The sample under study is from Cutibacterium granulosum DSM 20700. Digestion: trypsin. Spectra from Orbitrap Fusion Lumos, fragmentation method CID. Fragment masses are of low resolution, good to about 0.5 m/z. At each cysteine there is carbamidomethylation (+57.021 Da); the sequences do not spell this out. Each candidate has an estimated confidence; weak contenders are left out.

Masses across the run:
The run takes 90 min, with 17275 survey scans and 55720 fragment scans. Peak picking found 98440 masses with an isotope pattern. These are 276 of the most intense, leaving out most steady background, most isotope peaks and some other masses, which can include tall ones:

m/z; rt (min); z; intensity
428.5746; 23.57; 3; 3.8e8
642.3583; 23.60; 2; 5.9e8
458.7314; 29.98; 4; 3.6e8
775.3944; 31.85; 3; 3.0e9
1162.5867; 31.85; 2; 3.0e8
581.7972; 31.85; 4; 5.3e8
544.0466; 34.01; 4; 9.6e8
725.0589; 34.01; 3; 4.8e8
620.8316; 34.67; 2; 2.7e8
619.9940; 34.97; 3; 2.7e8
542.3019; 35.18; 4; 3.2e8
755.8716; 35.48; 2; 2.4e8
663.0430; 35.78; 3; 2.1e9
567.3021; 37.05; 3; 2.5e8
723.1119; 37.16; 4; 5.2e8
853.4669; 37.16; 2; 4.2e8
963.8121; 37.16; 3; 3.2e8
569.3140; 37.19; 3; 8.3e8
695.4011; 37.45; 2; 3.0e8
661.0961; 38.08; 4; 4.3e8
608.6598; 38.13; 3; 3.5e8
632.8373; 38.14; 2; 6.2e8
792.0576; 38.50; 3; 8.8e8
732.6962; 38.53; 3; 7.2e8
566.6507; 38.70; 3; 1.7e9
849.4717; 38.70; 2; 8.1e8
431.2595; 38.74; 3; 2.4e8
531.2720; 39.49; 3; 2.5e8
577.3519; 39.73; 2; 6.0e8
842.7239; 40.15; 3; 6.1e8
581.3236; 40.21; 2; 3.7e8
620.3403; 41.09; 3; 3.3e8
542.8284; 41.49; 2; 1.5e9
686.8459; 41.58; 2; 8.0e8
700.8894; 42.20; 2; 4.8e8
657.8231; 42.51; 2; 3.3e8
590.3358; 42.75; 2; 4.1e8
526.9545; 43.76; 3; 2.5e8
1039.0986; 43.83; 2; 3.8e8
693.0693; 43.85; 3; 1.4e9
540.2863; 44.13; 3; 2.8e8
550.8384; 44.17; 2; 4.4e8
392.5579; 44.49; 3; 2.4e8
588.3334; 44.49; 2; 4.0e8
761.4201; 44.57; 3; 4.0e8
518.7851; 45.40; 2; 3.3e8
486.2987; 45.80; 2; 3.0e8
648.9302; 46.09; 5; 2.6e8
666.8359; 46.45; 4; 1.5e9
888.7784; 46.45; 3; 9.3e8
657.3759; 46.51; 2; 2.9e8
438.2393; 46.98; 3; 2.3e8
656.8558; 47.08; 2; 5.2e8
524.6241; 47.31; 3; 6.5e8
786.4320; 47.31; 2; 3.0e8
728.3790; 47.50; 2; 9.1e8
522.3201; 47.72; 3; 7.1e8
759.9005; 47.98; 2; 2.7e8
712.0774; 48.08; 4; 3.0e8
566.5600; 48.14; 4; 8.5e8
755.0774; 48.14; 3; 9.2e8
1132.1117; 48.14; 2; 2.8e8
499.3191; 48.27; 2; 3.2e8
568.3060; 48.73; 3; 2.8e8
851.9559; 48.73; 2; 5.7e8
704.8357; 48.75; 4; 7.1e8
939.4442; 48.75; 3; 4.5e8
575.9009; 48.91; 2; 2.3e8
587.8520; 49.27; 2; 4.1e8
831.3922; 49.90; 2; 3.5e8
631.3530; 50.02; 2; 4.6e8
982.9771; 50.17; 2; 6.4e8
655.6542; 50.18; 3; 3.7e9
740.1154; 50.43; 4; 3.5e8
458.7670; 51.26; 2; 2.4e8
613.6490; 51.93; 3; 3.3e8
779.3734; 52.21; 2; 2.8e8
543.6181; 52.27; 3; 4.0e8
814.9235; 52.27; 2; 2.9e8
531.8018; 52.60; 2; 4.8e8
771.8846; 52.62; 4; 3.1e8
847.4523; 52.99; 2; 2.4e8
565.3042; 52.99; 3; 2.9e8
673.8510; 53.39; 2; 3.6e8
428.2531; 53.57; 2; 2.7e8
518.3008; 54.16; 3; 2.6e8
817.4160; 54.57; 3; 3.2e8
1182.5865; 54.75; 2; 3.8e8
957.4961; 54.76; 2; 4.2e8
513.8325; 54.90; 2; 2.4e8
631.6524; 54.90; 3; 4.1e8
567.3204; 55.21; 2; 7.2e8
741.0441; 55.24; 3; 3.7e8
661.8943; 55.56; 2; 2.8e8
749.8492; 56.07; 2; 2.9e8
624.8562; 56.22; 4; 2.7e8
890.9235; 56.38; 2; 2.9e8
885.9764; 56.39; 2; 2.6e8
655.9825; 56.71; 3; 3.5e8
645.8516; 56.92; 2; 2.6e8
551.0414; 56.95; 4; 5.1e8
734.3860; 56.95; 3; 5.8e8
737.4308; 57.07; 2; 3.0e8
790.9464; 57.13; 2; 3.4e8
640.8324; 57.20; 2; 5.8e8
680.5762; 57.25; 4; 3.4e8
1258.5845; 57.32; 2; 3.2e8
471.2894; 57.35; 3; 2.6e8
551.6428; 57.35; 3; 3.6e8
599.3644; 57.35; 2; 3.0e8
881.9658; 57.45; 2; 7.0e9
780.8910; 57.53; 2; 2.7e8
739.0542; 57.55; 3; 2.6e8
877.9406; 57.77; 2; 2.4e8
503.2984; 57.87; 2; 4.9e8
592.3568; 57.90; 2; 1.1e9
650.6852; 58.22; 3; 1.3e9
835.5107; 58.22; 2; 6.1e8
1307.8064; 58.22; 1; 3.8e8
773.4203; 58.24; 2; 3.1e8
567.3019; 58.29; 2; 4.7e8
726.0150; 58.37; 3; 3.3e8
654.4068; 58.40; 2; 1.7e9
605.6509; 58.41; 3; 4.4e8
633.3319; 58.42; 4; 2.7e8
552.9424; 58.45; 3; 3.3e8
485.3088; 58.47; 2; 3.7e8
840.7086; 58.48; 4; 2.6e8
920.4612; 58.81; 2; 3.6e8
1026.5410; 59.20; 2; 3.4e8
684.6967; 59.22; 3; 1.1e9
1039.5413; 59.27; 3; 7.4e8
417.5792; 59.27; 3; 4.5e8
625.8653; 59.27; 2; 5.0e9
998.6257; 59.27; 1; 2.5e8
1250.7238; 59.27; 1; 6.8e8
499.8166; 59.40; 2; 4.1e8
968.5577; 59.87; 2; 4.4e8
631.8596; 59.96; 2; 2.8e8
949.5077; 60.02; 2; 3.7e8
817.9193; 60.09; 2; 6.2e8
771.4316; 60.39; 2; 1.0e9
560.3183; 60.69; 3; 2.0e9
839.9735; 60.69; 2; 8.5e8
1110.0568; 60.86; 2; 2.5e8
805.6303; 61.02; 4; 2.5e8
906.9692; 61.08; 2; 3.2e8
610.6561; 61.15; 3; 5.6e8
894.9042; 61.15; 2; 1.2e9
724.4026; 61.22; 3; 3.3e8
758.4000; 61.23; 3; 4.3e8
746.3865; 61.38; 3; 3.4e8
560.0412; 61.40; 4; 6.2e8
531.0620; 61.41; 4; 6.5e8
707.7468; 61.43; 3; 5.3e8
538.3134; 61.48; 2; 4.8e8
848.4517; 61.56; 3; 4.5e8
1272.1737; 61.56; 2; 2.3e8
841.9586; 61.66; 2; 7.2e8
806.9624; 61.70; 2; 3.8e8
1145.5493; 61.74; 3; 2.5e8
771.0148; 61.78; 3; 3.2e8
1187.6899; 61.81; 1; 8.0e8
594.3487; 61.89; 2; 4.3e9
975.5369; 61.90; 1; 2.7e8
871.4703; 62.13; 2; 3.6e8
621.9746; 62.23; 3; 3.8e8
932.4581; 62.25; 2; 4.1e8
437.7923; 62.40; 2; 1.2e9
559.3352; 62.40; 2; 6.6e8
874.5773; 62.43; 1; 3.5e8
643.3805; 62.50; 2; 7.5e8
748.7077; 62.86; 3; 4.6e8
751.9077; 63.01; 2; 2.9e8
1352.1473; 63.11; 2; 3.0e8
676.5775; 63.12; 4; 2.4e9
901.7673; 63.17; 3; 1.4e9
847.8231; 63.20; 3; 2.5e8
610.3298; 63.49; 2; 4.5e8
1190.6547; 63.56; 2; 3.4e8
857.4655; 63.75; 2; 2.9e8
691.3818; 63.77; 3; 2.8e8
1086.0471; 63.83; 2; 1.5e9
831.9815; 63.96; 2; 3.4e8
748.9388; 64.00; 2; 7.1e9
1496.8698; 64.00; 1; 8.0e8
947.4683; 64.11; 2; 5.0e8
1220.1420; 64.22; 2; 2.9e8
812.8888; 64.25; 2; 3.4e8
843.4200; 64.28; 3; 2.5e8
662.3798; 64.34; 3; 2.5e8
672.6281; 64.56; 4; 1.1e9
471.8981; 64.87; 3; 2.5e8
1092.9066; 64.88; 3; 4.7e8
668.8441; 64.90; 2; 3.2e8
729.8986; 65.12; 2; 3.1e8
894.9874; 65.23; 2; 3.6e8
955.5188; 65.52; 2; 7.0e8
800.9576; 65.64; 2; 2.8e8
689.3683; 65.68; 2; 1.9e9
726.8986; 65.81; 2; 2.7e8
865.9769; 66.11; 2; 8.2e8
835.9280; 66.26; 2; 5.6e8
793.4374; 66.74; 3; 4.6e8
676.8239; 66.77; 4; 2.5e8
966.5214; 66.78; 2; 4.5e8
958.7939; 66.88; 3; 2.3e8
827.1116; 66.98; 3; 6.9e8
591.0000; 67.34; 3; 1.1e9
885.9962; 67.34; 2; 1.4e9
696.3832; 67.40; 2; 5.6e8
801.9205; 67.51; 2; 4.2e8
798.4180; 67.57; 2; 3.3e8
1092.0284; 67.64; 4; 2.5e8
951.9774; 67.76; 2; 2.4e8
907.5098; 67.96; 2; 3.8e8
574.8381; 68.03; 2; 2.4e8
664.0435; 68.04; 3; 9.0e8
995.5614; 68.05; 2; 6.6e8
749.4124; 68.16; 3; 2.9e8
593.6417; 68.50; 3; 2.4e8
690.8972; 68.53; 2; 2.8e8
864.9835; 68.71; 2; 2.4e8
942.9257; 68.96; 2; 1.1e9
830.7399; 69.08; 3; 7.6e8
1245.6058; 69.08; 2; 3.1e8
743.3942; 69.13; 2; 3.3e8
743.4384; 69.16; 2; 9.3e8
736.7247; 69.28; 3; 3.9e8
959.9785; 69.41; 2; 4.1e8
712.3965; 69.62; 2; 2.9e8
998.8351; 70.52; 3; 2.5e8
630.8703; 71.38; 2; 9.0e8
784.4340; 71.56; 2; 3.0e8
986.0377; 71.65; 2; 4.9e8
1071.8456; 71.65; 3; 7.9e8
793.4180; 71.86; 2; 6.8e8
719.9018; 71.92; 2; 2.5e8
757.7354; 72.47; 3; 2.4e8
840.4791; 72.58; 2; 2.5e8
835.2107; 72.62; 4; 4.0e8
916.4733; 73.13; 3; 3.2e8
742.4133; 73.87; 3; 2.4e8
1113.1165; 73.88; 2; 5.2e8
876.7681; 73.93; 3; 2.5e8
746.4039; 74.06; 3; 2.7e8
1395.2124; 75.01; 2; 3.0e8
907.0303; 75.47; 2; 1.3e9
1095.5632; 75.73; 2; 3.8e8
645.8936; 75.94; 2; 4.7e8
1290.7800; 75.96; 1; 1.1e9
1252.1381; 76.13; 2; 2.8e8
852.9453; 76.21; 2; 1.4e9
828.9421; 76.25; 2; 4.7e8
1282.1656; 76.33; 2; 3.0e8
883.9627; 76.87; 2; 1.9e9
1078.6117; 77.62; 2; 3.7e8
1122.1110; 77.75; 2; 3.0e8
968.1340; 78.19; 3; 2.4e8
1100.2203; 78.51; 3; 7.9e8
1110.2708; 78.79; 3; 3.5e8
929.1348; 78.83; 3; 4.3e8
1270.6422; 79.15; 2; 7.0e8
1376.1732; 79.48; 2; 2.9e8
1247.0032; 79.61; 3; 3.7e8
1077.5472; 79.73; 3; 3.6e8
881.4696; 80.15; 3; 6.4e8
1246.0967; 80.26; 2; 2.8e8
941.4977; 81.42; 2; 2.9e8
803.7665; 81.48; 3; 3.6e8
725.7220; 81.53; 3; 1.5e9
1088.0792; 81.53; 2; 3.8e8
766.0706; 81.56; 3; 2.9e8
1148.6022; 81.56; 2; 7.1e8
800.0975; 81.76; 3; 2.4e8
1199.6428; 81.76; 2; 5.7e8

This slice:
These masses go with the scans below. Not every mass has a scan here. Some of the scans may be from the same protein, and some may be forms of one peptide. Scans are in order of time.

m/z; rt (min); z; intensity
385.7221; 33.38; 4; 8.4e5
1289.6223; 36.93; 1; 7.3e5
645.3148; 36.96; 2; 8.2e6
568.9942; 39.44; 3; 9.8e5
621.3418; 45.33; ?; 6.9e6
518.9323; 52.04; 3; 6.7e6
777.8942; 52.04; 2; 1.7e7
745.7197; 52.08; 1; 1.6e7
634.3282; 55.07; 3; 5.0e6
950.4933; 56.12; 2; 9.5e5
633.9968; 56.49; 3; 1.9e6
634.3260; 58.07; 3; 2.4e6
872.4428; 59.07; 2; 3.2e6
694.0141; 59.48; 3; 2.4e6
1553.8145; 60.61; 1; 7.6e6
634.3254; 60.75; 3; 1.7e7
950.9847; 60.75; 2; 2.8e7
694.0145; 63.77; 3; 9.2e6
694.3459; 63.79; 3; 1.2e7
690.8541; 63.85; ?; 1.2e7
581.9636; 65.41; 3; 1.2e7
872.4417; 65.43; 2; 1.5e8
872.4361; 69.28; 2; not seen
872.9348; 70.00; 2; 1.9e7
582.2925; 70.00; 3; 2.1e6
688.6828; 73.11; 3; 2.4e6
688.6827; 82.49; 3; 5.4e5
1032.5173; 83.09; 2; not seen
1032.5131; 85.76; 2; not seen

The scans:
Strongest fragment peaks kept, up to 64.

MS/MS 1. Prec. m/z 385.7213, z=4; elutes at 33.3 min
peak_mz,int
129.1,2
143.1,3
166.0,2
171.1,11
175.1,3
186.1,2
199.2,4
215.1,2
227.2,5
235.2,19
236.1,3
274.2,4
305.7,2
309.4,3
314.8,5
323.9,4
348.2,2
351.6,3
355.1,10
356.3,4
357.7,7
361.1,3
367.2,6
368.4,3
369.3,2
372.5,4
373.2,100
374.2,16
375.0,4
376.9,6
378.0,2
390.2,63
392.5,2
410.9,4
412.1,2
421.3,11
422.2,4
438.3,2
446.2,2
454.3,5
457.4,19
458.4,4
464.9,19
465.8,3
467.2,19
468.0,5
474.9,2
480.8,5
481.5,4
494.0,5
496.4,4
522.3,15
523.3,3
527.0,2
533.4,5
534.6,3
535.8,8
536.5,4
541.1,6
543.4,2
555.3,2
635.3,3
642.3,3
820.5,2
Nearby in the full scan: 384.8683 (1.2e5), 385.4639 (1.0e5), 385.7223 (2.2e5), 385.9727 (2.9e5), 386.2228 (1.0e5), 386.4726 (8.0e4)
Labelled peaks: a2 = 143.1, b2 = 171.1, y1 = 175.1, y2 = 274.2, b4-H2O = 355.1, b4 = 373.2, b4 isotope = 374.2, y10³⁺ = 390.2, y7²⁺ = 410.9, y3 = 421.3, y3 isotope = 422.2, y12³⁺ = 457.4, y8²⁺ = 467.2, y4 = 522.3, y4 isotope = 523.3, y5 = 635.3, y7 = 820.5
Best match: VASDPHLGKLTFVR
Est. probability: 0.99

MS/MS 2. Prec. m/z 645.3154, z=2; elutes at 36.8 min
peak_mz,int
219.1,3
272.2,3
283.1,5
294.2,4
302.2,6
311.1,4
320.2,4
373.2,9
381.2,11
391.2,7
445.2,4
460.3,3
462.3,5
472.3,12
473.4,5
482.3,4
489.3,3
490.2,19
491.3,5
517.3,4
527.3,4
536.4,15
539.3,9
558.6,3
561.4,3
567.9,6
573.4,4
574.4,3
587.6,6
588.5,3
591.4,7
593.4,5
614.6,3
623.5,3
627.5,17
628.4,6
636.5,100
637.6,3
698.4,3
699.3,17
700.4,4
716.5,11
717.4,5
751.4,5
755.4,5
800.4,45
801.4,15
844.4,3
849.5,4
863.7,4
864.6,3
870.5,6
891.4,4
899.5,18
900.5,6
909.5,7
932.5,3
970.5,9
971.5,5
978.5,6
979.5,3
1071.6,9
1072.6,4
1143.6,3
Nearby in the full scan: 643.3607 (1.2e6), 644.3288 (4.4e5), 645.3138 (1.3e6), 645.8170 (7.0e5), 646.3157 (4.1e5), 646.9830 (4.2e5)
Labelled peaks: b2 = 219.1, y2 = 294.2, b3-H2O = 302.2, b3 = 320.2, b4-H2O = 373.2, y3 = 381.2, b4 = 391.2, a5 = 462.3, b5-H2O = 472.3, b5-H2O isotope = 473.4, y4 = 482.3, b5 = 490.2, b5 isotope = 491.3, y10²⁺ = 536.4, y5 = 539.3, b6-H2O = 573.4, b6 = 591.4, prec-H2O²⁺ = 636.5, y6 = 699.3, y6 isotope = 700.4, b7 = 751.4, y7 = 800.4, y7 isotope = 801.4, b9-H2O = 891.4, y8 = 899.5, y8 isotope = 900.5, b9 = 909.5, y9 = 970.5, y9 isotope = 971.5, b10-H2O = 978.5, b10-H2O isotope = 979.5, y10 = 1071.6, y10 isotope = 1072.6, b11 = 1143.6
Best match: AFTAVTCGTSFK
Est. probability: 0.99

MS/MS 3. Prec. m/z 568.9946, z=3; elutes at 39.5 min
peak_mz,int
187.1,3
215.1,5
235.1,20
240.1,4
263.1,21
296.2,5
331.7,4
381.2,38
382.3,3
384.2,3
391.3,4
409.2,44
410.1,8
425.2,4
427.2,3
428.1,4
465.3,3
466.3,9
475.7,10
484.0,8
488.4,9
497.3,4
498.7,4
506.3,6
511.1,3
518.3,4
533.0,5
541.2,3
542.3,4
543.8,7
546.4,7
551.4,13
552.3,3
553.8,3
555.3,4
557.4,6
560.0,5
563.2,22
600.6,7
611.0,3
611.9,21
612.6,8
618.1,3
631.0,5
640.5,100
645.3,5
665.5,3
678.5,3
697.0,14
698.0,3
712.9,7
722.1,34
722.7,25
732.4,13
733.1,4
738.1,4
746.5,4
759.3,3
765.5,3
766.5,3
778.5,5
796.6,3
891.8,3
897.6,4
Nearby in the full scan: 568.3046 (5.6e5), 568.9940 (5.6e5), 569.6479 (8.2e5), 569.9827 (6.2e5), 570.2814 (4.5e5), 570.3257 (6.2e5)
Labelled peaks: a2 = 235.1, b2 = 263.1, b5-H2O = 488.4, b5 = 506.3, y11²⁺ = 543.8, y5 = 546.4, prec-H2O³⁺ = 563.2, y6 = 645.3, y14²⁺ = 678.5, y15²⁺ = 722.1
Best match: VYSGVLKAGGQVLNATK
Est. probability: 0.50

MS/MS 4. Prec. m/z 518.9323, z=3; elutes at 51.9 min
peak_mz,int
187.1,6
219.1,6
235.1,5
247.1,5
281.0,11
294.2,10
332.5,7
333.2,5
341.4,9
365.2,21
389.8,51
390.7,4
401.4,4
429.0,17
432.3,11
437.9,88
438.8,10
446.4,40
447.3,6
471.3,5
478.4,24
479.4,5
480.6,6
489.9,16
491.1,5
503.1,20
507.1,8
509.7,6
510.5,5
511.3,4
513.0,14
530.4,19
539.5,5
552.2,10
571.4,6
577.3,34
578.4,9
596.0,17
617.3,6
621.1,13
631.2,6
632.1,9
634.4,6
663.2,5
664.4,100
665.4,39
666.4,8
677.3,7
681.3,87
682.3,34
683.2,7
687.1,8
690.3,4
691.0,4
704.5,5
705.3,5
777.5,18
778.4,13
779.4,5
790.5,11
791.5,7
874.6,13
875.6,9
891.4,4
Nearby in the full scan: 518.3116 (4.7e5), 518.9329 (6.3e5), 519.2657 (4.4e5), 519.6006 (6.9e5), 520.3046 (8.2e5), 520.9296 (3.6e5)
Labelled peaks: b4²⁺ = 219.1, b2 = 235.1, y2 = 294.2, b6²⁺ = 341.4, y3 = 365.2, y8-H2O²⁺ = 429.0, y8²⁺ = 437.9, b8²⁺ = 446.4, y4 = 478.4, y4 isotope = 479.4, b9²⁺ = 489.9, prec-H2O³⁺ = 513.0, b10-H2O²⁺ = 530.4, b10²⁺ = 539.5, b5 = 552.2, y5 = 577.3, y5 isotope = 578.4, b11²⁺ = 596.0, y11²⁺ = 617.3, b12²⁺ = 631.2, y6 = 664.4, y6 isotope = 665.4, b6 = 681.3, b6 isotope = 682.3, y7 = 777.5, y8 = 874.6, b8 = 891.4
Best match: HPSDDEPLSVLAFK
Est. probability: 0.99

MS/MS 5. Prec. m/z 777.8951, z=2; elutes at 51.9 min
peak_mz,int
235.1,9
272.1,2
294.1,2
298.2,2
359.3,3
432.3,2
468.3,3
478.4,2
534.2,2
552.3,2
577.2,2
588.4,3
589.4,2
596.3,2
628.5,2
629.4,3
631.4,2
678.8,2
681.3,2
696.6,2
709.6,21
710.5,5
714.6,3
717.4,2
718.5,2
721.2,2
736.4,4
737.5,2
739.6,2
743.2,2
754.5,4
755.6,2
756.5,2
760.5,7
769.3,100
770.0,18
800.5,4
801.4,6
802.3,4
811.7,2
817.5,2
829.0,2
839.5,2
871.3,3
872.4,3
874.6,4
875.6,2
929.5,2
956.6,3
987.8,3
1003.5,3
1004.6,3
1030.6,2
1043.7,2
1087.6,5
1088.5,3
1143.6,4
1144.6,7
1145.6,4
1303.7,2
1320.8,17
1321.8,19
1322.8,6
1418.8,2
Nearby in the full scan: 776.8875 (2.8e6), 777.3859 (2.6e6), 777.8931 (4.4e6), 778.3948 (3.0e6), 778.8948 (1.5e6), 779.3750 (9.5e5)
Same neutral mass as scan 4, in a different charge state and at about the same time. Recurring here: that scan's b2, b5, b6, y4 and y8.
Labelled peaks: b2 = 235.1, y4 = 478.4, b5-H2O = 534.2, b5 = 552.3, b6 = 681.3, y13²⁺ = 709.6, prec-H2O²⁺ = 769.3, y8 = 874.6, y8 isotope = 875.6, y9 = 1003.5, y12-NH3 = 1303.7, y12 = 1320.8
Best match: HPSDDEPLSVLAFK
Est. probability: 0.99

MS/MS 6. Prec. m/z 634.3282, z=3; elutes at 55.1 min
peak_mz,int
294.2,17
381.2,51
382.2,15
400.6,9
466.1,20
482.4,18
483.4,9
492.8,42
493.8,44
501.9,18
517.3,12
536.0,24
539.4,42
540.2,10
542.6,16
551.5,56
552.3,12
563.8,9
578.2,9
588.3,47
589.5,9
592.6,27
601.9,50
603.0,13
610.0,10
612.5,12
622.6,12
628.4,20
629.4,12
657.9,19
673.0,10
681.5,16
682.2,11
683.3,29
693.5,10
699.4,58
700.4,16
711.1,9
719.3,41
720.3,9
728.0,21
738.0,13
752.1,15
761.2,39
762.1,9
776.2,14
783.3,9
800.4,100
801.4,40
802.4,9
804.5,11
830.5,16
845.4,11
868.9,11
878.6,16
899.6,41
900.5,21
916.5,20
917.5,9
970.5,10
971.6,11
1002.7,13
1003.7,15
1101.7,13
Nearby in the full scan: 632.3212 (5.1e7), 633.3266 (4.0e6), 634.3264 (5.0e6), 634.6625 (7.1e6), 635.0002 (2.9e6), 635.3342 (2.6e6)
Against scan 2, this peptide measures about 611.35 Da heavier. Shared peaks include scan 2's y2, y3, y4, y5, y6, y7, y8 and y9. Moved by the same mass: scan 2's b2 to 830.5 (b8 here), b4 to 1002.7 (b10 here), b5 to 1101.7 (b11 here).
Labelled peaks: y2 = 294.2, y3 = 381.2, y3 isotope = 382.2, y4 = 482.4, b10-H2O²⁺ = 492.8, b10²⁺ = 501.9, y5 = 539.4, y5 isotope = 540.2, b11-H2O²⁺ = 542.6, b11²⁺ = 551.5, b12²⁺ = 601.9, y11²⁺ = 610.0, b6 = 612.5, prec-H2O³⁺ = 628.4, b13-H2O²⁺ = 673.0, y6 = 699.4, y6 isotope = 700.4, b15-H2O²⁺ = 752.1, b15²⁺ = 761.2, y7 = 800.4, y7 isotope = 801.4, b16²⁺ = 804.5, b8 = 830.5, y8 = 899.6, y8 isotope = 900.5, y9 = 970.5, b10 = 1002.7, b11 = 1101.7
Best match: RGVLAN(+0.98)AFTAVTCGTSFK
Est. probability: 0.90

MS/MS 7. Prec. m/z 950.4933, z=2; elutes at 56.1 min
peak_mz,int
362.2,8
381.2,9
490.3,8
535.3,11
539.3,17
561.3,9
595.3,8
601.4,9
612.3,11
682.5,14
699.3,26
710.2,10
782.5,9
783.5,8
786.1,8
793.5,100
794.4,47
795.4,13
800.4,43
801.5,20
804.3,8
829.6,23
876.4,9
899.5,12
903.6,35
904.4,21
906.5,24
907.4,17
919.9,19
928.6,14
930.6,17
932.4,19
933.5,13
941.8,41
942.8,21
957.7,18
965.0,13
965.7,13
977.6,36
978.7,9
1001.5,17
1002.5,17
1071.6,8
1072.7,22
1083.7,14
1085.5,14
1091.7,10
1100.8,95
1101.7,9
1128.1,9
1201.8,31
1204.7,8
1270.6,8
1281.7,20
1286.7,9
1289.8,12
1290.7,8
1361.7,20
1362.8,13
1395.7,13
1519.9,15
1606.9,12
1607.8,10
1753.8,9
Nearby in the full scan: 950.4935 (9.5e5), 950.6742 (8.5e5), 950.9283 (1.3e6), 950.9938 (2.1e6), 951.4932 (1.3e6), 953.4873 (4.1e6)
Relative to scan 6, this peptide measures about 0.99 Da lighter. Recurring here: scan 6's y3, y5, y6, y7 and y8.
Labelled peaks: y3 = 381.2, y5 = 539.3, b7 = 682.5, y6 = 699.3, b14²⁺ = 710.2, y7-H2O = 782.5, y7 = 800.4, b8 = 829.6, y8 = 899.5, b9 = 930.6, prec-H2O²⁺ = 941.8, b10 = 1001.5, y10 = 1071.6, a11 = 1072.7, b11-NH3 = 1083.7, b11 = 1100.8, b11 isotope = 1101.7, b12 = 1201.8, y12 = 1289.8, y12 isotope = 1290.7, b13 = 1361.7, b13 isotope = 1362.8, b15 = 1519.9, b16 = 1606.9, b16 isotope = 1607.8, b17 = 1753.8
Best match: RGVLANAFTAVTCGTSFK
Est. probability: 0.99

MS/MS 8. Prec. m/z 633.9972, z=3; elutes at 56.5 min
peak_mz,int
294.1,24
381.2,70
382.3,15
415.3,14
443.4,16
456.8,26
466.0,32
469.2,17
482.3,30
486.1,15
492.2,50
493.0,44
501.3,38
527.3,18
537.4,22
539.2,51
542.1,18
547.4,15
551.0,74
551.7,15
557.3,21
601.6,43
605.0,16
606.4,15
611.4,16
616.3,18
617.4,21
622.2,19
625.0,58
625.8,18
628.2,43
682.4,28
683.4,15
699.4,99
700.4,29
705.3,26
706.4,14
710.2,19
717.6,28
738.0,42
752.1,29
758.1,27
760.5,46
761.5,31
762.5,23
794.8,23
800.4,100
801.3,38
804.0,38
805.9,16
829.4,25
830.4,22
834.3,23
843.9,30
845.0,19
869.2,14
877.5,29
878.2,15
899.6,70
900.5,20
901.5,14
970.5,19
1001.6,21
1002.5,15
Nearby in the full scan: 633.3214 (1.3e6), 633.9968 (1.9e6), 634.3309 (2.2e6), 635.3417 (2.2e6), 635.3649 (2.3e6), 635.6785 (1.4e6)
Same neutral mass as scan 7, in a different charge state and at about the same time. Shared peaks include scan 7's b8, b10, b14²⁺, y3, y5, y6, y7 and y8.
Labelled peaks: y2 = 294.1, y3 = 381.2, y3 isotope = 382.3, b8²⁺ = 415.3, b9-H2O²⁺ = 456.8, b9²⁺ = 466.0, y4 = 482.3, y9²⁺ = 486.1, b10²⁺ = 501.3, y5 = 539.2, b11²⁺ = 551.0, b12²⁺ = 601.6, b6 = 611.4, prec-H2O³⁺ = 628.2, b7 = 682.4, b7 isotope = 683.4, y6 = 699.4, y6 isotope = 700.4, b14²⁺ = 710.2, y14²⁺ = 738.0, b15²⁺ = 760.5, y7 = 800.4, y7 isotope = 801.3, b16²⁺ = 804.0, b8 = 829.4, y16²⁺ = 843.9, b17²⁺ = 877.5, y8 = 899.6, y8 isotope = 900.5, y9 = 970.5, b10 = 1001.6, b10 isotope = 1002.5
Best match: RGVLANAFTAVTCGTSFK
Est. probability: 0.99

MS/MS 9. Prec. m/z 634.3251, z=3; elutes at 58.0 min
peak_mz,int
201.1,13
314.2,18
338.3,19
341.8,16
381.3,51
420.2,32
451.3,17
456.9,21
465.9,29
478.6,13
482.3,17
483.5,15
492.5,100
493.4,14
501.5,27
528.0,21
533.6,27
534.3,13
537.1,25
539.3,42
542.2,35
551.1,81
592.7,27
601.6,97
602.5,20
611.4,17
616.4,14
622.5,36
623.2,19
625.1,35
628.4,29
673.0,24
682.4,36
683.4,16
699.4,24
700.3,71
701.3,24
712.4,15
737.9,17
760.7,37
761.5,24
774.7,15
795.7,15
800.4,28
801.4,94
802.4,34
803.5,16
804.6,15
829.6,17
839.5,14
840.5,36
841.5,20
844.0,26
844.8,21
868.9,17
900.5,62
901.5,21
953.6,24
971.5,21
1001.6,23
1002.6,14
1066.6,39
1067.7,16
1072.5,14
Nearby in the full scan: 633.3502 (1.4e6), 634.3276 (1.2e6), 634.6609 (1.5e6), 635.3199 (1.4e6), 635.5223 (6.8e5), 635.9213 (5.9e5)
Labelled peaks: -
Best match: no confident match

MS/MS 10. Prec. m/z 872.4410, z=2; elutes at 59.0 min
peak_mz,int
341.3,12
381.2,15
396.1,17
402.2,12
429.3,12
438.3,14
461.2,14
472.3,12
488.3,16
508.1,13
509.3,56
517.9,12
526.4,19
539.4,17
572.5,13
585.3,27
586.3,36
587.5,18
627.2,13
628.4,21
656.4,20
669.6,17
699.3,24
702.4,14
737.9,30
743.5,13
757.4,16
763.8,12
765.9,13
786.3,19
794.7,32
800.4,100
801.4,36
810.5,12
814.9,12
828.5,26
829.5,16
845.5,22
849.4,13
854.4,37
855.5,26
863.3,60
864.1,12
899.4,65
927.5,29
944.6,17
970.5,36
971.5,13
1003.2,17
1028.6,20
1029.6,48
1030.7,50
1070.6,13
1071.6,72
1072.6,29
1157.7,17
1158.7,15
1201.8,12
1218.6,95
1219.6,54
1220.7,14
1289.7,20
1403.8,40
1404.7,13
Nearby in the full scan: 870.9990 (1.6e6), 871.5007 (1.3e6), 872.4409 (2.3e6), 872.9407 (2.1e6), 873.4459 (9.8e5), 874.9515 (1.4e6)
Against scan 8, the neutral mass is about 156.10 Da lighter. Shared peaks include scan 8's y3, y5, y6, y7, y8, y9 and y14²⁺. Moved by the same mass: scan 8's b7 to 526.4 (b6 here), b10 to 845.5 (b9 here).
Labelled peaks: b4 = 341.3, y3 = 381.2, b5-NH3 = 438.3, b6-NH3 = 509.3, b6 = 526.4, y5 = 539.4, b7-NH3 = 656.4, y6 = 699.3, y13²⁺ = 702.4, y14²⁺ = 737.9, b8-NH3 = 757.4, y15²⁺ = 794.7, y7 = 800.4, y7 isotope = 801.4, b9-NH3 = 828.5, b9-NH3 isotope = 829.5, b9 = 845.5, prec-H2O²⁺ = 863.3, y8 = 899.4, b10-NH3 = 927.5, b10 = 944.6, y9 = 970.5, y9 isotope = 971.5, b11-NH3 = 1028.6, y10 = 1071.6, y10 isotope = 1072.6, y11 = 1218.6, y11 isotope = 1219.6, y12 = 1289.7, y13 = 1403.8, y13 isotope = 1404.7
Best match: GVLANAFTAVTCGTSFK
Est. probability: 0.99

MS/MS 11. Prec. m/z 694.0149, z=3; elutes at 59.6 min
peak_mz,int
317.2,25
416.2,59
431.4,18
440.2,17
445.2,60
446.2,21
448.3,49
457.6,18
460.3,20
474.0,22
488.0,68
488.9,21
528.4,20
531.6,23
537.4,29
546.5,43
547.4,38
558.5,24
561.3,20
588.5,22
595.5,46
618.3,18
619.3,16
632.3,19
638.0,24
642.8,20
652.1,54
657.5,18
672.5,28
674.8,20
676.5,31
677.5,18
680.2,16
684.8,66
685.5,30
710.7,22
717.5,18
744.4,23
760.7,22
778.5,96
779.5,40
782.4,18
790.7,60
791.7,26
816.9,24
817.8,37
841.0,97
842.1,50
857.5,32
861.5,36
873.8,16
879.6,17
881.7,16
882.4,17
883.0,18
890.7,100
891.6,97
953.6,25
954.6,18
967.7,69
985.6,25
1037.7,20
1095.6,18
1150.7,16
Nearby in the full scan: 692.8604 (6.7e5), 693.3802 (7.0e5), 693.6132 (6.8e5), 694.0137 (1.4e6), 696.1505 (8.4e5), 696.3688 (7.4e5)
Labelled peaks: y3 = 317.2, y4 = 448.3, b4 = 528.4, y5 = 547.4, b11²⁺ = 595.5, y6 = 618.3, b12²⁺ = 652.1, b6 = 744.4, y7 = 778.5, y7 isotope = 779.5, b15²⁺ = 816.9, b7 = 857.5, b16²⁺ = 882.4, b18²⁺ = 967.7, b9 = 985.6, y10 = 1095.6
Best match: REEISEIGAGM(+15.99)ICAVMGLK
Est. probability: 0.99

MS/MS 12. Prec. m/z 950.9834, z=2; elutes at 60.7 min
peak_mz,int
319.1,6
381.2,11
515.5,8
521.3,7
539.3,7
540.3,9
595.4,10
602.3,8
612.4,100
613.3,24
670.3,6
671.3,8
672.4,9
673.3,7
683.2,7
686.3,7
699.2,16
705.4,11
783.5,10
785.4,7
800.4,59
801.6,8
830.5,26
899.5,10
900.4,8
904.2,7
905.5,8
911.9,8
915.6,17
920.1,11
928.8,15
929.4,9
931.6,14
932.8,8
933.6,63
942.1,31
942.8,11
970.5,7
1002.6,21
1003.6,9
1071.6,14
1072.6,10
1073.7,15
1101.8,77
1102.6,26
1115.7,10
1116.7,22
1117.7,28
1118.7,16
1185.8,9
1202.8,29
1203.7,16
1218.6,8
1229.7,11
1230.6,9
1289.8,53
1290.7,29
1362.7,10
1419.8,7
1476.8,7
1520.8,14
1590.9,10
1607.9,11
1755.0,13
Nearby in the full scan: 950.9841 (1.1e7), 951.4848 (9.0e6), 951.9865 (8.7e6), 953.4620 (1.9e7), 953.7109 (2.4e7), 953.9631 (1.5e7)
Same neutral mass as scan 6, at another charge, but 6 min later. The peaks in common include scan 6's b8, b10, b11, y3, y5, y7, y8 and y9.
Labelled peaks: y3 = 381.2, y5-H2O = 521.3, y5 = 539.3, b6-NH3 = 595.4, b6 = 612.4, b6 isotope = 613.3, y7-NH3 = 783.5, y7 = 800.4, b8 = 830.5, y8 = 899.5, b9 = 931.6, b9 isotope = 932.8, prec-H2O²⁺ = 942.1, y9 = 970.5, b10 = 1002.6, b10 isotope = 1003.6, y10 = 1071.6, y10 isotope = 1072.6, a11 = 1073.7, b11 = 1101.8, b11 isotope = 1102.6, b12 = 1202.8, b12 isotope = 1203.7, y11 = 1218.6, y12 = 1289.8, y12 isotope = 1290.7, b13 = 1362.7, b14 = 1419.8, b15 = 1520.8, b16-NH3 = 1590.9, b16 = 1607.9, b17 = 1755.0
Best match: RGVLAN(+0.98)AFTAVTCGTSFK
Est. probability: 0.98

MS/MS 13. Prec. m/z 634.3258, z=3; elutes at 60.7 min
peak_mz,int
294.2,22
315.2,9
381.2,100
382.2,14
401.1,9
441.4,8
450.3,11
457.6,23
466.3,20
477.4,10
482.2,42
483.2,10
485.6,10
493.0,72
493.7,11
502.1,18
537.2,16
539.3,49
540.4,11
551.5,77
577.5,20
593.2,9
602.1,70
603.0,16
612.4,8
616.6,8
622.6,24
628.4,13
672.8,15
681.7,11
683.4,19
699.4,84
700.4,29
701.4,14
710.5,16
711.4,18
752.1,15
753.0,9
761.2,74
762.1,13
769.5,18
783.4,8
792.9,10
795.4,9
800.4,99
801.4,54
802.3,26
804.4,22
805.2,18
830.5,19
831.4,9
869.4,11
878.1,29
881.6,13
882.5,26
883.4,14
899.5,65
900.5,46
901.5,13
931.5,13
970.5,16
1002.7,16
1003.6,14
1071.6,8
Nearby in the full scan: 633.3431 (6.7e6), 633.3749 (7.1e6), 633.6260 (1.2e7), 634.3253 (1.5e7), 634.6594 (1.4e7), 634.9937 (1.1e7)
The same neutral mass as scan 12, in a different charge state and at about the same time. Recurring here: scan 12's b8, b9, y3, y5, y7, y8, y9 and y10.
Labelled peaks: y2 = 294.2, y3 = 381.2, y3 isotope = 382.2, y8²⁺ = 450.3, b9²⁺ = 466.3, y4 = 482.2, y4 isotope = 483.2, b10²⁺ = 502.1, y5 = 539.3, y5 isotope = 540.4, b11²⁺ = 551.5, b12²⁺ = 602.1, b6 = 612.4, prec-H2O³⁺ = 628.4, b7 = 683.4, y6 = 699.4, y6 isotope = 700.4, b14²⁺ = 710.5, b15²⁺ = 761.2, y7 = 800.4, y7 isotope = 801.4, b16²⁺ = 804.4, b8 = 830.5, b8 isotope = 831.4, b17²⁺ = 878.1, y8 = 899.5, y8 isotope = 900.5, b9 = 931.5, y9 = 970.5, y10 = 1071.6
Best match: RGVLAN(+0.98)AFTAVTCGTSFK
Est. probability: 0.90

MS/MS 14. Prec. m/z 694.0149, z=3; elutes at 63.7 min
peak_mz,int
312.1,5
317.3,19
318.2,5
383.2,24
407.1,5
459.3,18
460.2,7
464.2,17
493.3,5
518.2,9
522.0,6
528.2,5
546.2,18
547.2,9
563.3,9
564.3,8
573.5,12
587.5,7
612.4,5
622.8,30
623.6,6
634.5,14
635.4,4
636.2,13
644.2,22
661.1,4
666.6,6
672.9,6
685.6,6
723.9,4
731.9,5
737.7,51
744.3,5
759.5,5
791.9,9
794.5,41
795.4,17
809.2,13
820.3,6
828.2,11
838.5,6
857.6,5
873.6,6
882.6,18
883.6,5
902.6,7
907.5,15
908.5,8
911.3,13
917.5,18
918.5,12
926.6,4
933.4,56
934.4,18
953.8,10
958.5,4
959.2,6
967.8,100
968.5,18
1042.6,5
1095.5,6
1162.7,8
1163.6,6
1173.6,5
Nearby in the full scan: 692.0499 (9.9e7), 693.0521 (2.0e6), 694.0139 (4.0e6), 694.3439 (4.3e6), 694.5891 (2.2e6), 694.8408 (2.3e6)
The same precursor as scan 11, but 4 min later. A modification may sit on another residue here, which would move the fragments between the two sites. Shared peaks include that scan's b4, b6, b16²⁺, b18²⁺, y3 and y10.
Labelled peaks: y3 = 317.3, y4 = 464.2, b9²⁺ = 493.3, b10²⁺ = 522.0, b4 = 528.2, y5 = 563.3, y12²⁺ = 612.4, y6 = 634.5, y6 isotope = 635.4, b12²⁺ = 644.2, b13²⁺ = 723.9, b6 = 744.3, b14²⁺ = 759.5, y7 = 794.5, y7 isotope = 795.4, b15²⁺ = 809.2, b16²⁺ = 882.6, y8 = 907.5, y8 isotope = 908.5, b17²⁺ = 911.3, b18-H2O²⁺ = 958.5, b18²⁺ = 967.8, b10 = 1042.6, y10 = 1095.5, b11 = 1173.6
Best match: REEISEIGAGMICAVM(+15.99)GLK
Est. probability: 0.99

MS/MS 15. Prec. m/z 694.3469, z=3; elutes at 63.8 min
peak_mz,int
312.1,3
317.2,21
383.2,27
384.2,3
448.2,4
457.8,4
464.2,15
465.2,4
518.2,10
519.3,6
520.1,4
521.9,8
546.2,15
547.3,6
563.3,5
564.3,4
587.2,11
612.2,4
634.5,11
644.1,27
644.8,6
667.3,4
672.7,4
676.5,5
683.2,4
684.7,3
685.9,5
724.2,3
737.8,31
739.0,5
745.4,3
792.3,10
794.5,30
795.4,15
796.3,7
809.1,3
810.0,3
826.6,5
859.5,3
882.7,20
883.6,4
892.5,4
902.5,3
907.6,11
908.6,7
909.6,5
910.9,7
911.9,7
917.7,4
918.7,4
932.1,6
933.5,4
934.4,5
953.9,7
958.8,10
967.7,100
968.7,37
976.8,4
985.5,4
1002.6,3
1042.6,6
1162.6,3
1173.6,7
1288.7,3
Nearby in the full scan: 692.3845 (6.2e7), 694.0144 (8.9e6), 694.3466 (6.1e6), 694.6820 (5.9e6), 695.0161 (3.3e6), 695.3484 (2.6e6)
Labelled peaks: y3 = 317.2, y4 = 464.2, y4 isotope = 465.2, b10²⁺ = 521.9, y5 = 563.3, b11²⁺ = 587.2, y6 = 634.5, b12²⁺ = 644.1, y7 = 794.5, y7 isotope = 795.4, b15²⁺ = 809.1, b16²⁺ = 882.7, y8 = 907.6, y8 isotope = 908.6, b17²⁺ = 910.9, b18-H2O²⁺ = 958.8, b18²⁺ = 967.7, b9 = 985.5, b10 = 1042.6, b11 = 1173.6
Best match: REEISEIGAGMICAVM(+15.99)GLK picked at isotope +1
Est. probability: 0.99

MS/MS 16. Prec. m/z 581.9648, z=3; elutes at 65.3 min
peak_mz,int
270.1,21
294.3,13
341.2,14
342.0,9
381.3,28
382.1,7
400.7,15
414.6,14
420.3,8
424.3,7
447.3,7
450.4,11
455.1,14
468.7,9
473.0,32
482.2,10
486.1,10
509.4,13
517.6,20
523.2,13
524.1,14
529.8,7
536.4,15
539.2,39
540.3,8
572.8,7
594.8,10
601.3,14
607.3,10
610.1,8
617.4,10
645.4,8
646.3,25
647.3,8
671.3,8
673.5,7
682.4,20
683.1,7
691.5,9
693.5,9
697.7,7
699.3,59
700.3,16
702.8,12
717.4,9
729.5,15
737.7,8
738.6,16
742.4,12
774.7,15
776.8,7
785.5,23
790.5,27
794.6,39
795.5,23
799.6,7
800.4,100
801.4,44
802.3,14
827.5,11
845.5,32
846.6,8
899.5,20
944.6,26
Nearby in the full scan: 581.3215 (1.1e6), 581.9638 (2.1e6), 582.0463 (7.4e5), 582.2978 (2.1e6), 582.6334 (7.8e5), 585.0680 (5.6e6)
The same neutral mass as scan 10, at another charge, but 6 min later. Recurring here: that scan's b9, b10, y3, y5, y6, y7, y8 and y15²⁺.
Labelled peaks: b3 or y5²⁺ = 270.1, y2 = 294.3, b4 = 341.2, y3 = 381.3, y3 isotope = 382.1, y8²⁺ = 450.4, b5 = 455.1, b10²⁺ = 473.0, y4 = 482.2, y9²⁺ = 486.1, y10²⁺ = 536.4, y5 = 539.2, y5 isotope = 540.3, y11²⁺ = 610.1, y12²⁺ or a7 = 645.4, b7 = 673.5, b14²⁺ or y6-NH3 = 682.4, y6 = 699.3, y6 isotope = 700.3, y15²⁺ = 794.6, b16²⁺ = 799.6, y7 = 800.4, y7 isotope = 801.4, b9 = 845.5, b9 isotope = 846.6, y8 = 899.5, b10 = 944.6
Best match: GVLANAFTAVTCGTSFK
Est. probability: 0.99

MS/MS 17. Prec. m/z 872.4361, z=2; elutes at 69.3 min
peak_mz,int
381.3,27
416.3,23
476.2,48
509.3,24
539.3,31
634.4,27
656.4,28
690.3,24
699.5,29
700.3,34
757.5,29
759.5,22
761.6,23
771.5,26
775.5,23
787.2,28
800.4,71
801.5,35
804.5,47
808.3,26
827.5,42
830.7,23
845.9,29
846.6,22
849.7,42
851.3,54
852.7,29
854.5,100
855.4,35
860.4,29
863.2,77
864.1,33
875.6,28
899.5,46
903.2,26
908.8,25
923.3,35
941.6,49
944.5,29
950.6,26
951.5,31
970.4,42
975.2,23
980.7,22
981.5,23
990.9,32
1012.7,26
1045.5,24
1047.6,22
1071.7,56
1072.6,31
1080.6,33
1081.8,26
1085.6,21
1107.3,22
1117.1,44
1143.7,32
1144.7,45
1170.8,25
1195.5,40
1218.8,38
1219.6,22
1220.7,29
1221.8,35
Same precursor as scan 10, but 10 min later. Recurring here: that scan's y3, y5, y6, y7, y8, y9, y10 and y11.
Labelled peaks: y3 = 381.3, b6-NH3 = 509.3, y5 = 539.3, b7-NH3 = 656.4, y6 = 699.5, b8-NH3 = 757.5, y7 = 800.4, y7 isotope = 801.5, b9-H2O = 827.5, prec-H2O²⁺ = 863.2, y8 = 899.5, b10 = 944.5, y9 = 970.4, b11 = 1045.5, y10 = 1071.7, y10 isotope = 1072.6, y11 = 1218.8, y11 isotope = 1219.6
Best match: GVLANAFTAVTCGTSFK
Est. probability: 0.90

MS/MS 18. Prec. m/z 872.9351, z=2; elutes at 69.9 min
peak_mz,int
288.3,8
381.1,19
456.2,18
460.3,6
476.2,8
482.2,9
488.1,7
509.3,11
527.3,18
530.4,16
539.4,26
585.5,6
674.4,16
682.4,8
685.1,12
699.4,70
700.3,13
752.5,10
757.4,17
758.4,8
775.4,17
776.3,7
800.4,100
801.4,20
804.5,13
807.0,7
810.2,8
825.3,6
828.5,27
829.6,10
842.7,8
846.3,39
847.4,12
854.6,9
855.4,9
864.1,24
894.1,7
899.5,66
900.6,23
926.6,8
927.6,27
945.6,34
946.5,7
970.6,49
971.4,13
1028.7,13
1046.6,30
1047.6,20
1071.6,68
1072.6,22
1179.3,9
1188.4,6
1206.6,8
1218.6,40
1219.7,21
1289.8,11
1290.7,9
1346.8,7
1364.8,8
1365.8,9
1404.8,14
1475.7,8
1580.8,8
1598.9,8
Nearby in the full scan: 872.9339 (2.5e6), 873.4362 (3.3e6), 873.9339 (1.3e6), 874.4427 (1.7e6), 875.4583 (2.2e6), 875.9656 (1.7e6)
Relative to scan 16, this peptide measures about 0.98 Da heavier. Recurring here: scan 16's y3, y4, y5, y6, y7 and y8.
Labelled peaks: y3 = 381.1, b5 = 456.2, y4 = 482.2, b6-H2O = 509.3, b6 = 527.3, y5 = 539.4, b7 = 674.4, y6-NH3 = 682.4, y6 = 699.4, y6 isotope = 700.3, b8-H2O = 757.4, b8-H2O isotope = 758.4, b8 = 775.4, b8 isotope = 776.3, y7 = 800.4, y7 isotope = 801.4, b9-H2O = 828.5, b9-H2O isotope = 829.6, b9 = 846.3, b9 isotope = 847.4, prec-H2O²⁺ = 864.1, y8 = 899.5, y8 isotope = 900.6, b10-H2O = 927.6, b10 = 945.6, b10 isotope = 946.5, y9 = 970.6, y9 isotope = 971.4, b11 = 1046.6, b11 isotope = 1047.6, y10 = 1071.6, y10 isotope = 1072.6, b12 = 1206.6, y11 = 1218.6, y11 isotope = 1219.7, y12 = 1289.8, y12 isotope = 1290.7, b14-H2O = 1346.8, b14 = 1364.8, b14 isotope = 1365.8, y13 = 1404.8, y14 = 1475.7, b16-H2O = 1580.8, b16 = 1598.9
Best match: GVLAN(+0.98)AFTAVTCGTSFK
Est. probability: 0.98

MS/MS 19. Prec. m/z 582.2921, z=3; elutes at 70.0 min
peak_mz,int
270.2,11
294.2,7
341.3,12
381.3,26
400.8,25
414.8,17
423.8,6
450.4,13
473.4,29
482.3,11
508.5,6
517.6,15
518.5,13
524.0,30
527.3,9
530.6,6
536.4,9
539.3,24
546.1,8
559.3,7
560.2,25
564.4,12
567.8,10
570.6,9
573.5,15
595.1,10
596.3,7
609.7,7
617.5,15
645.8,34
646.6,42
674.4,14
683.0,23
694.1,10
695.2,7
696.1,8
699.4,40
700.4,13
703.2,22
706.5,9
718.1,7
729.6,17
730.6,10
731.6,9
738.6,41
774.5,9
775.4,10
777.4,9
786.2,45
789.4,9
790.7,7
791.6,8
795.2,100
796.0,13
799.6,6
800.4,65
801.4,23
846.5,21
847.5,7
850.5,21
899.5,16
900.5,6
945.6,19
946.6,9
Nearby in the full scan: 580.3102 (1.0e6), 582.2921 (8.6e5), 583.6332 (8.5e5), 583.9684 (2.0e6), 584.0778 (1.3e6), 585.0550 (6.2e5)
Same neutral mass as scan 18, in a different charge state and at about the same time. The peaks in common include that scan's b9, b10, y3, y4, y5, y6, y7 and y8.
Labelled peaks: b3 = 270.2, y2 = 294.2, b4 = 341.3, y3 = 381.3, y7²⁺ = 400.8, b9-H2O²⁺ = 414.8, b9²⁺ = 423.8, y8²⁺ = 450.4, b10²⁺ = 473.4, y4 = 482.3, b11²⁺ = 524.0, b6 or y10-H2O²⁺ = 527.3, y10²⁺ = 536.4, y5 = 539.3, y11²⁺ = 609.7, b7 = 674.4, b14²⁺ = 683.0, y6 = 699.4, y6 isotope = 700.4, y13²⁺ = 703.2, y14²⁺ = 738.6, b8 = 775.4, y15²⁺ = 795.2, y7 = 800.4, y7 isotope = 801.4, b9 = 846.5, b9 isotope = 847.5, y8 = 899.5, y8 isotope = 900.5, b10 = 945.6, b10 isotope = 946.6
Best match: GVLAN(+0.98)AFTAVTCGTSFK
Est. probability: 0.90

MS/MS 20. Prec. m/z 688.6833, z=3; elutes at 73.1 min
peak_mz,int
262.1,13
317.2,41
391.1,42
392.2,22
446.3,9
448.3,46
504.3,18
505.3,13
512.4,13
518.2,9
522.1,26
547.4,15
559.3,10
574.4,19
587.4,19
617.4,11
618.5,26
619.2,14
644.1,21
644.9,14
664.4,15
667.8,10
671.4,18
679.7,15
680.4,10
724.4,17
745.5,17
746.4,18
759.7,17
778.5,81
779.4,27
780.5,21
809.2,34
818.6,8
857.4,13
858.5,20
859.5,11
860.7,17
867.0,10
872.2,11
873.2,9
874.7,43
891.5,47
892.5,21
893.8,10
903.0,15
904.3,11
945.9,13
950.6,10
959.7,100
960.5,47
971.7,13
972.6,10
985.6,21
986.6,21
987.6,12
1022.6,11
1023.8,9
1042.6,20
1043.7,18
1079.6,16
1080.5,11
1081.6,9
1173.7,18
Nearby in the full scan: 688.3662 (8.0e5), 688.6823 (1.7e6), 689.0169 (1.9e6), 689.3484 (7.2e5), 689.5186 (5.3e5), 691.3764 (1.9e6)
Compared with scan 11, the neutral mass is about 15.99 Da lighter. Recurring here: that scan's b7, b9, y3, y4, y5, y6 and y7. Shifted by that mass, divided by the ion's charge: scan 11's b12²⁺ to 644.1, b15²⁺ to 809.2, b16²⁺ to 874.7, b18²⁺ to 959.7, y10 to 1079.6.
Labelled peaks: y3 = 317.2, y4 = 448.3, b10²⁺ = 522.1, y5 = 547.4, b11²⁺ or a5 = 587.4, y6 = 618.5, b12²⁺ = 644.1, y7 = 778.5, y7 isotope = 779.4, b15²⁺ = 809.2, b7 = 857.4, b16²⁺ = 874.7, y8 = 891.5, y8 isotope = 892.5, b17²⁺ = 903.0, b18-H2O²⁺ = 950.6, b18²⁺ = 959.7, b9 = 985.6, y9 = 1022.6, y9 isotope = 1023.8, b10 = 1042.6, y10 = 1079.6, y10 isotope = 1080.5, b11 = 1173.7
Best match: REEISEIGAGMICAVMGLK
Est. probability: 0.99

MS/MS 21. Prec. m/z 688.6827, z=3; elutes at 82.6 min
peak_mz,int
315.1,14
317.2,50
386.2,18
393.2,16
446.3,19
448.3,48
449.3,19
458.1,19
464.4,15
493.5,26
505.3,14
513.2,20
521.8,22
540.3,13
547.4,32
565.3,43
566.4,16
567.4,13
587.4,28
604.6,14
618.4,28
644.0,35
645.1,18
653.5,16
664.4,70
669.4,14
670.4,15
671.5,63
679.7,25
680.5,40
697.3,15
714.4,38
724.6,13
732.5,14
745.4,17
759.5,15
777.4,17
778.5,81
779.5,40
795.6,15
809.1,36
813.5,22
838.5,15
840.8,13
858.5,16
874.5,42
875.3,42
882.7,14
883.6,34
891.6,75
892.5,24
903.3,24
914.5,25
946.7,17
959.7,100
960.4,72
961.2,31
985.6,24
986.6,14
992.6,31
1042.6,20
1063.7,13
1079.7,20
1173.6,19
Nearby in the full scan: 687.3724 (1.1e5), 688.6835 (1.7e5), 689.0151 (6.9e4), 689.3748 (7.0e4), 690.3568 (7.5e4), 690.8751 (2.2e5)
The same precursor as scan 20, but 9 min later. Recurring here: that scan's b18²⁺, y3, y4, y5, y6, y7, y8 and y10.
Labelled peaks: y3 = 317.2, y8²⁺ = 446.3, y4 = 448.3, y4 isotope = 449.3, b9²⁺ = 493.5, b10²⁺ = 521.8, y10²⁺ = 540.3, y5 = 547.4, b11²⁺ = 587.4, y12²⁺ = 604.6, y6 = 618.4, b12²⁺ = 644.0, b14²⁺ = 759.5, y7 = 778.5, y7 isotope = 779.5, b15²⁺ = 809.1, b16²⁺ = 874.5, y8 = 891.6, y8 isotope = 892.5, b8 = 914.5, b18²⁺ = 959.7, b9 = 985.6, b9 isotope = 986.6, b10 = 1042.6, y10 = 1079.7, b11 = 1173.6
Best match: REEISEIGAGMICAVMGLK
Est. probability: 0.99

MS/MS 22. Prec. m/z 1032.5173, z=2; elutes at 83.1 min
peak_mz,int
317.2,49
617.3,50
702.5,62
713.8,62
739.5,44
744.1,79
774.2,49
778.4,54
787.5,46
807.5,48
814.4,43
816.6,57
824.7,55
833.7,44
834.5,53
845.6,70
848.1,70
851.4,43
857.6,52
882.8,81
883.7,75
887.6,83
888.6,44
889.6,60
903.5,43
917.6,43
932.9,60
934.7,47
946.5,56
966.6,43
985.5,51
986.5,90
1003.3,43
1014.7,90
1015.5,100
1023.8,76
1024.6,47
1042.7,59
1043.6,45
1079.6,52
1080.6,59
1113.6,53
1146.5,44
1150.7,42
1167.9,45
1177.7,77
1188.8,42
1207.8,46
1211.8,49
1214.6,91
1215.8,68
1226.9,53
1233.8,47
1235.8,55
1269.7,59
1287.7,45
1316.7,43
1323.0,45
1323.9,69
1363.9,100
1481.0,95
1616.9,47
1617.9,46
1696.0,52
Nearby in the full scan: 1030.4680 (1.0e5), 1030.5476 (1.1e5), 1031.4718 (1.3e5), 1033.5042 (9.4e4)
Same neutral mass as scan 21, in a different charge state. The peaks in common include that scan's b9, b10, y3, y7 and y10.
Labelled peaks: y3 = 317.2, y7 = 778.4, b7 = 857.6, b9 = 985.5, prec-H2O²⁺ = 1023.8, b10 = 1042.7, b10 isotope = 1043.6, y10 = 1079.6, y11 = 1150.7, y12 = 1207.8, b15 = 1616.9, b15 isotope = 1617.9
Best match: REEISEIGAGMICAVMGLK
Est. probability: 0.99

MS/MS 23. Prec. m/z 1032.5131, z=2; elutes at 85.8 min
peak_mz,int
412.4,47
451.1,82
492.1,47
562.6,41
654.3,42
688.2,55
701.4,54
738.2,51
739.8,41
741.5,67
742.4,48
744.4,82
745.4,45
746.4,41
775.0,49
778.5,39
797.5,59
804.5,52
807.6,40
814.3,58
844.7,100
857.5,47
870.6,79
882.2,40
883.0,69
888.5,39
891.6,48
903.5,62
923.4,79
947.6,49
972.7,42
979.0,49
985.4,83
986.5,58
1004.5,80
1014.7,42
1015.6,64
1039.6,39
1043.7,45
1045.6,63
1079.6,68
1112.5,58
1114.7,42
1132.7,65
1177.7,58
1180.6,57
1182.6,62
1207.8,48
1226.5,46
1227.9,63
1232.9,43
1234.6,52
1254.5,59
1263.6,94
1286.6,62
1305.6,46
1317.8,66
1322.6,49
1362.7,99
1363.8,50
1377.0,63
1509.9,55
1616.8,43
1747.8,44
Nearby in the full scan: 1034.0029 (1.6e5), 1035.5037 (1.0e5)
Same precursor as scan 22, but 3 min later. Recurring here: that scan's b7, b9, b15, y7, y10 and y12.
Labelled peaks: b6 = 744.4, b6 isotope = 745.4, y7 = 778.5, b7 = 857.5, y8 = 891.6, b9 = 985.4, b9 isotope = 986.5, y10 = 1079.6, y12 = 1207.8, b12 = 1286.6, b15 = 1616.8, b16 = 1747.8
Best match: REEISEIGAGMICAVMGLK
Est. probability: 0.90

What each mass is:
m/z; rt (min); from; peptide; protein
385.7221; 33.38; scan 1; VASDPHLGKLTFVR; fusA
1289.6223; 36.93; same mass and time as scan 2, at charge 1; AFTAVTCGTSFK; fusA
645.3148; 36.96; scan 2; AFTAVTCGTSFK; fusA
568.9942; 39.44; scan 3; VYSGVLKAGGQVLNATK (uncertain); fusA, if the peptide is right
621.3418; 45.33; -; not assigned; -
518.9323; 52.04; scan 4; HPSDDEPLSVLAFK; fusA
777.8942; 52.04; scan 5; HPSDDEPLSVLAFK; fusA
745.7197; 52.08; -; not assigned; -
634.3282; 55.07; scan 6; RGVLAN(+0.98)AFTAVTCGTSFK; fusA
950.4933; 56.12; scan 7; RGVLANAFTAVTCGTSFK; fusA
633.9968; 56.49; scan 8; RGVLANAFTAVTCGTSFK; fusA
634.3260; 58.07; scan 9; not assigned; -
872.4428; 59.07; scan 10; GVLANAFTAVTCGTSFK; fusA
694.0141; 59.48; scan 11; REEISEIGAGM(+15.99)ICAVMGLK; fusA
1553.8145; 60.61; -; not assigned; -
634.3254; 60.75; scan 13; RGVLAN(+0.98)AFTAVTCGTSFK; fusA
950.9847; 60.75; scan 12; RGVLAN(+0.98)AFTAVTCGTSFK; fusA
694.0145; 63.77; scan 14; REEISEIGAGMICAVM(+15.99)GLK; fusA
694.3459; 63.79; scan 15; REEISEIGAGMICAVM(+15.99)GLK picked at isotope +1; fusA
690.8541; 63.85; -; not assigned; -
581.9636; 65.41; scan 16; GVLANAFTAVTCGTSFK; fusA
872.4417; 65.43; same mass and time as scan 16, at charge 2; GVLANAFTAVTCGTSFK; fusA
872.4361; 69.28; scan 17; GVLANAFTAVTCGTSFK; fusA
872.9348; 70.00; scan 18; GVLAN(+0.98)AFTAVTCGTSFK; fusA
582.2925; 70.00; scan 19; GVLAN(+0.98)AFTAVTCGTSFK; fusA
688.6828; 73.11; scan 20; REEISEIGAGMICAVMGLK; fusA
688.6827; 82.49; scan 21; REEISEIGAGMICAVMGLK; fusA
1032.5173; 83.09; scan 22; REEISEIGAGMICAVMGLK; fusA
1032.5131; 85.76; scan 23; REEISEIGAGMICAVMGLK; fusA

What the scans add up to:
- Scans 1, 2, 4, 5, 6, 7, 8, 10, 11, 12, 13, 14, 15, 16, 17, 18, 19, 20, 21, 22 and 23: 6 peptides of Elongation factor G (fusA, A0A9X5LUN3). These scans cover residues 248-265, 304-331 and 365-383 of its 697 residues. Scan 3 may belong here too.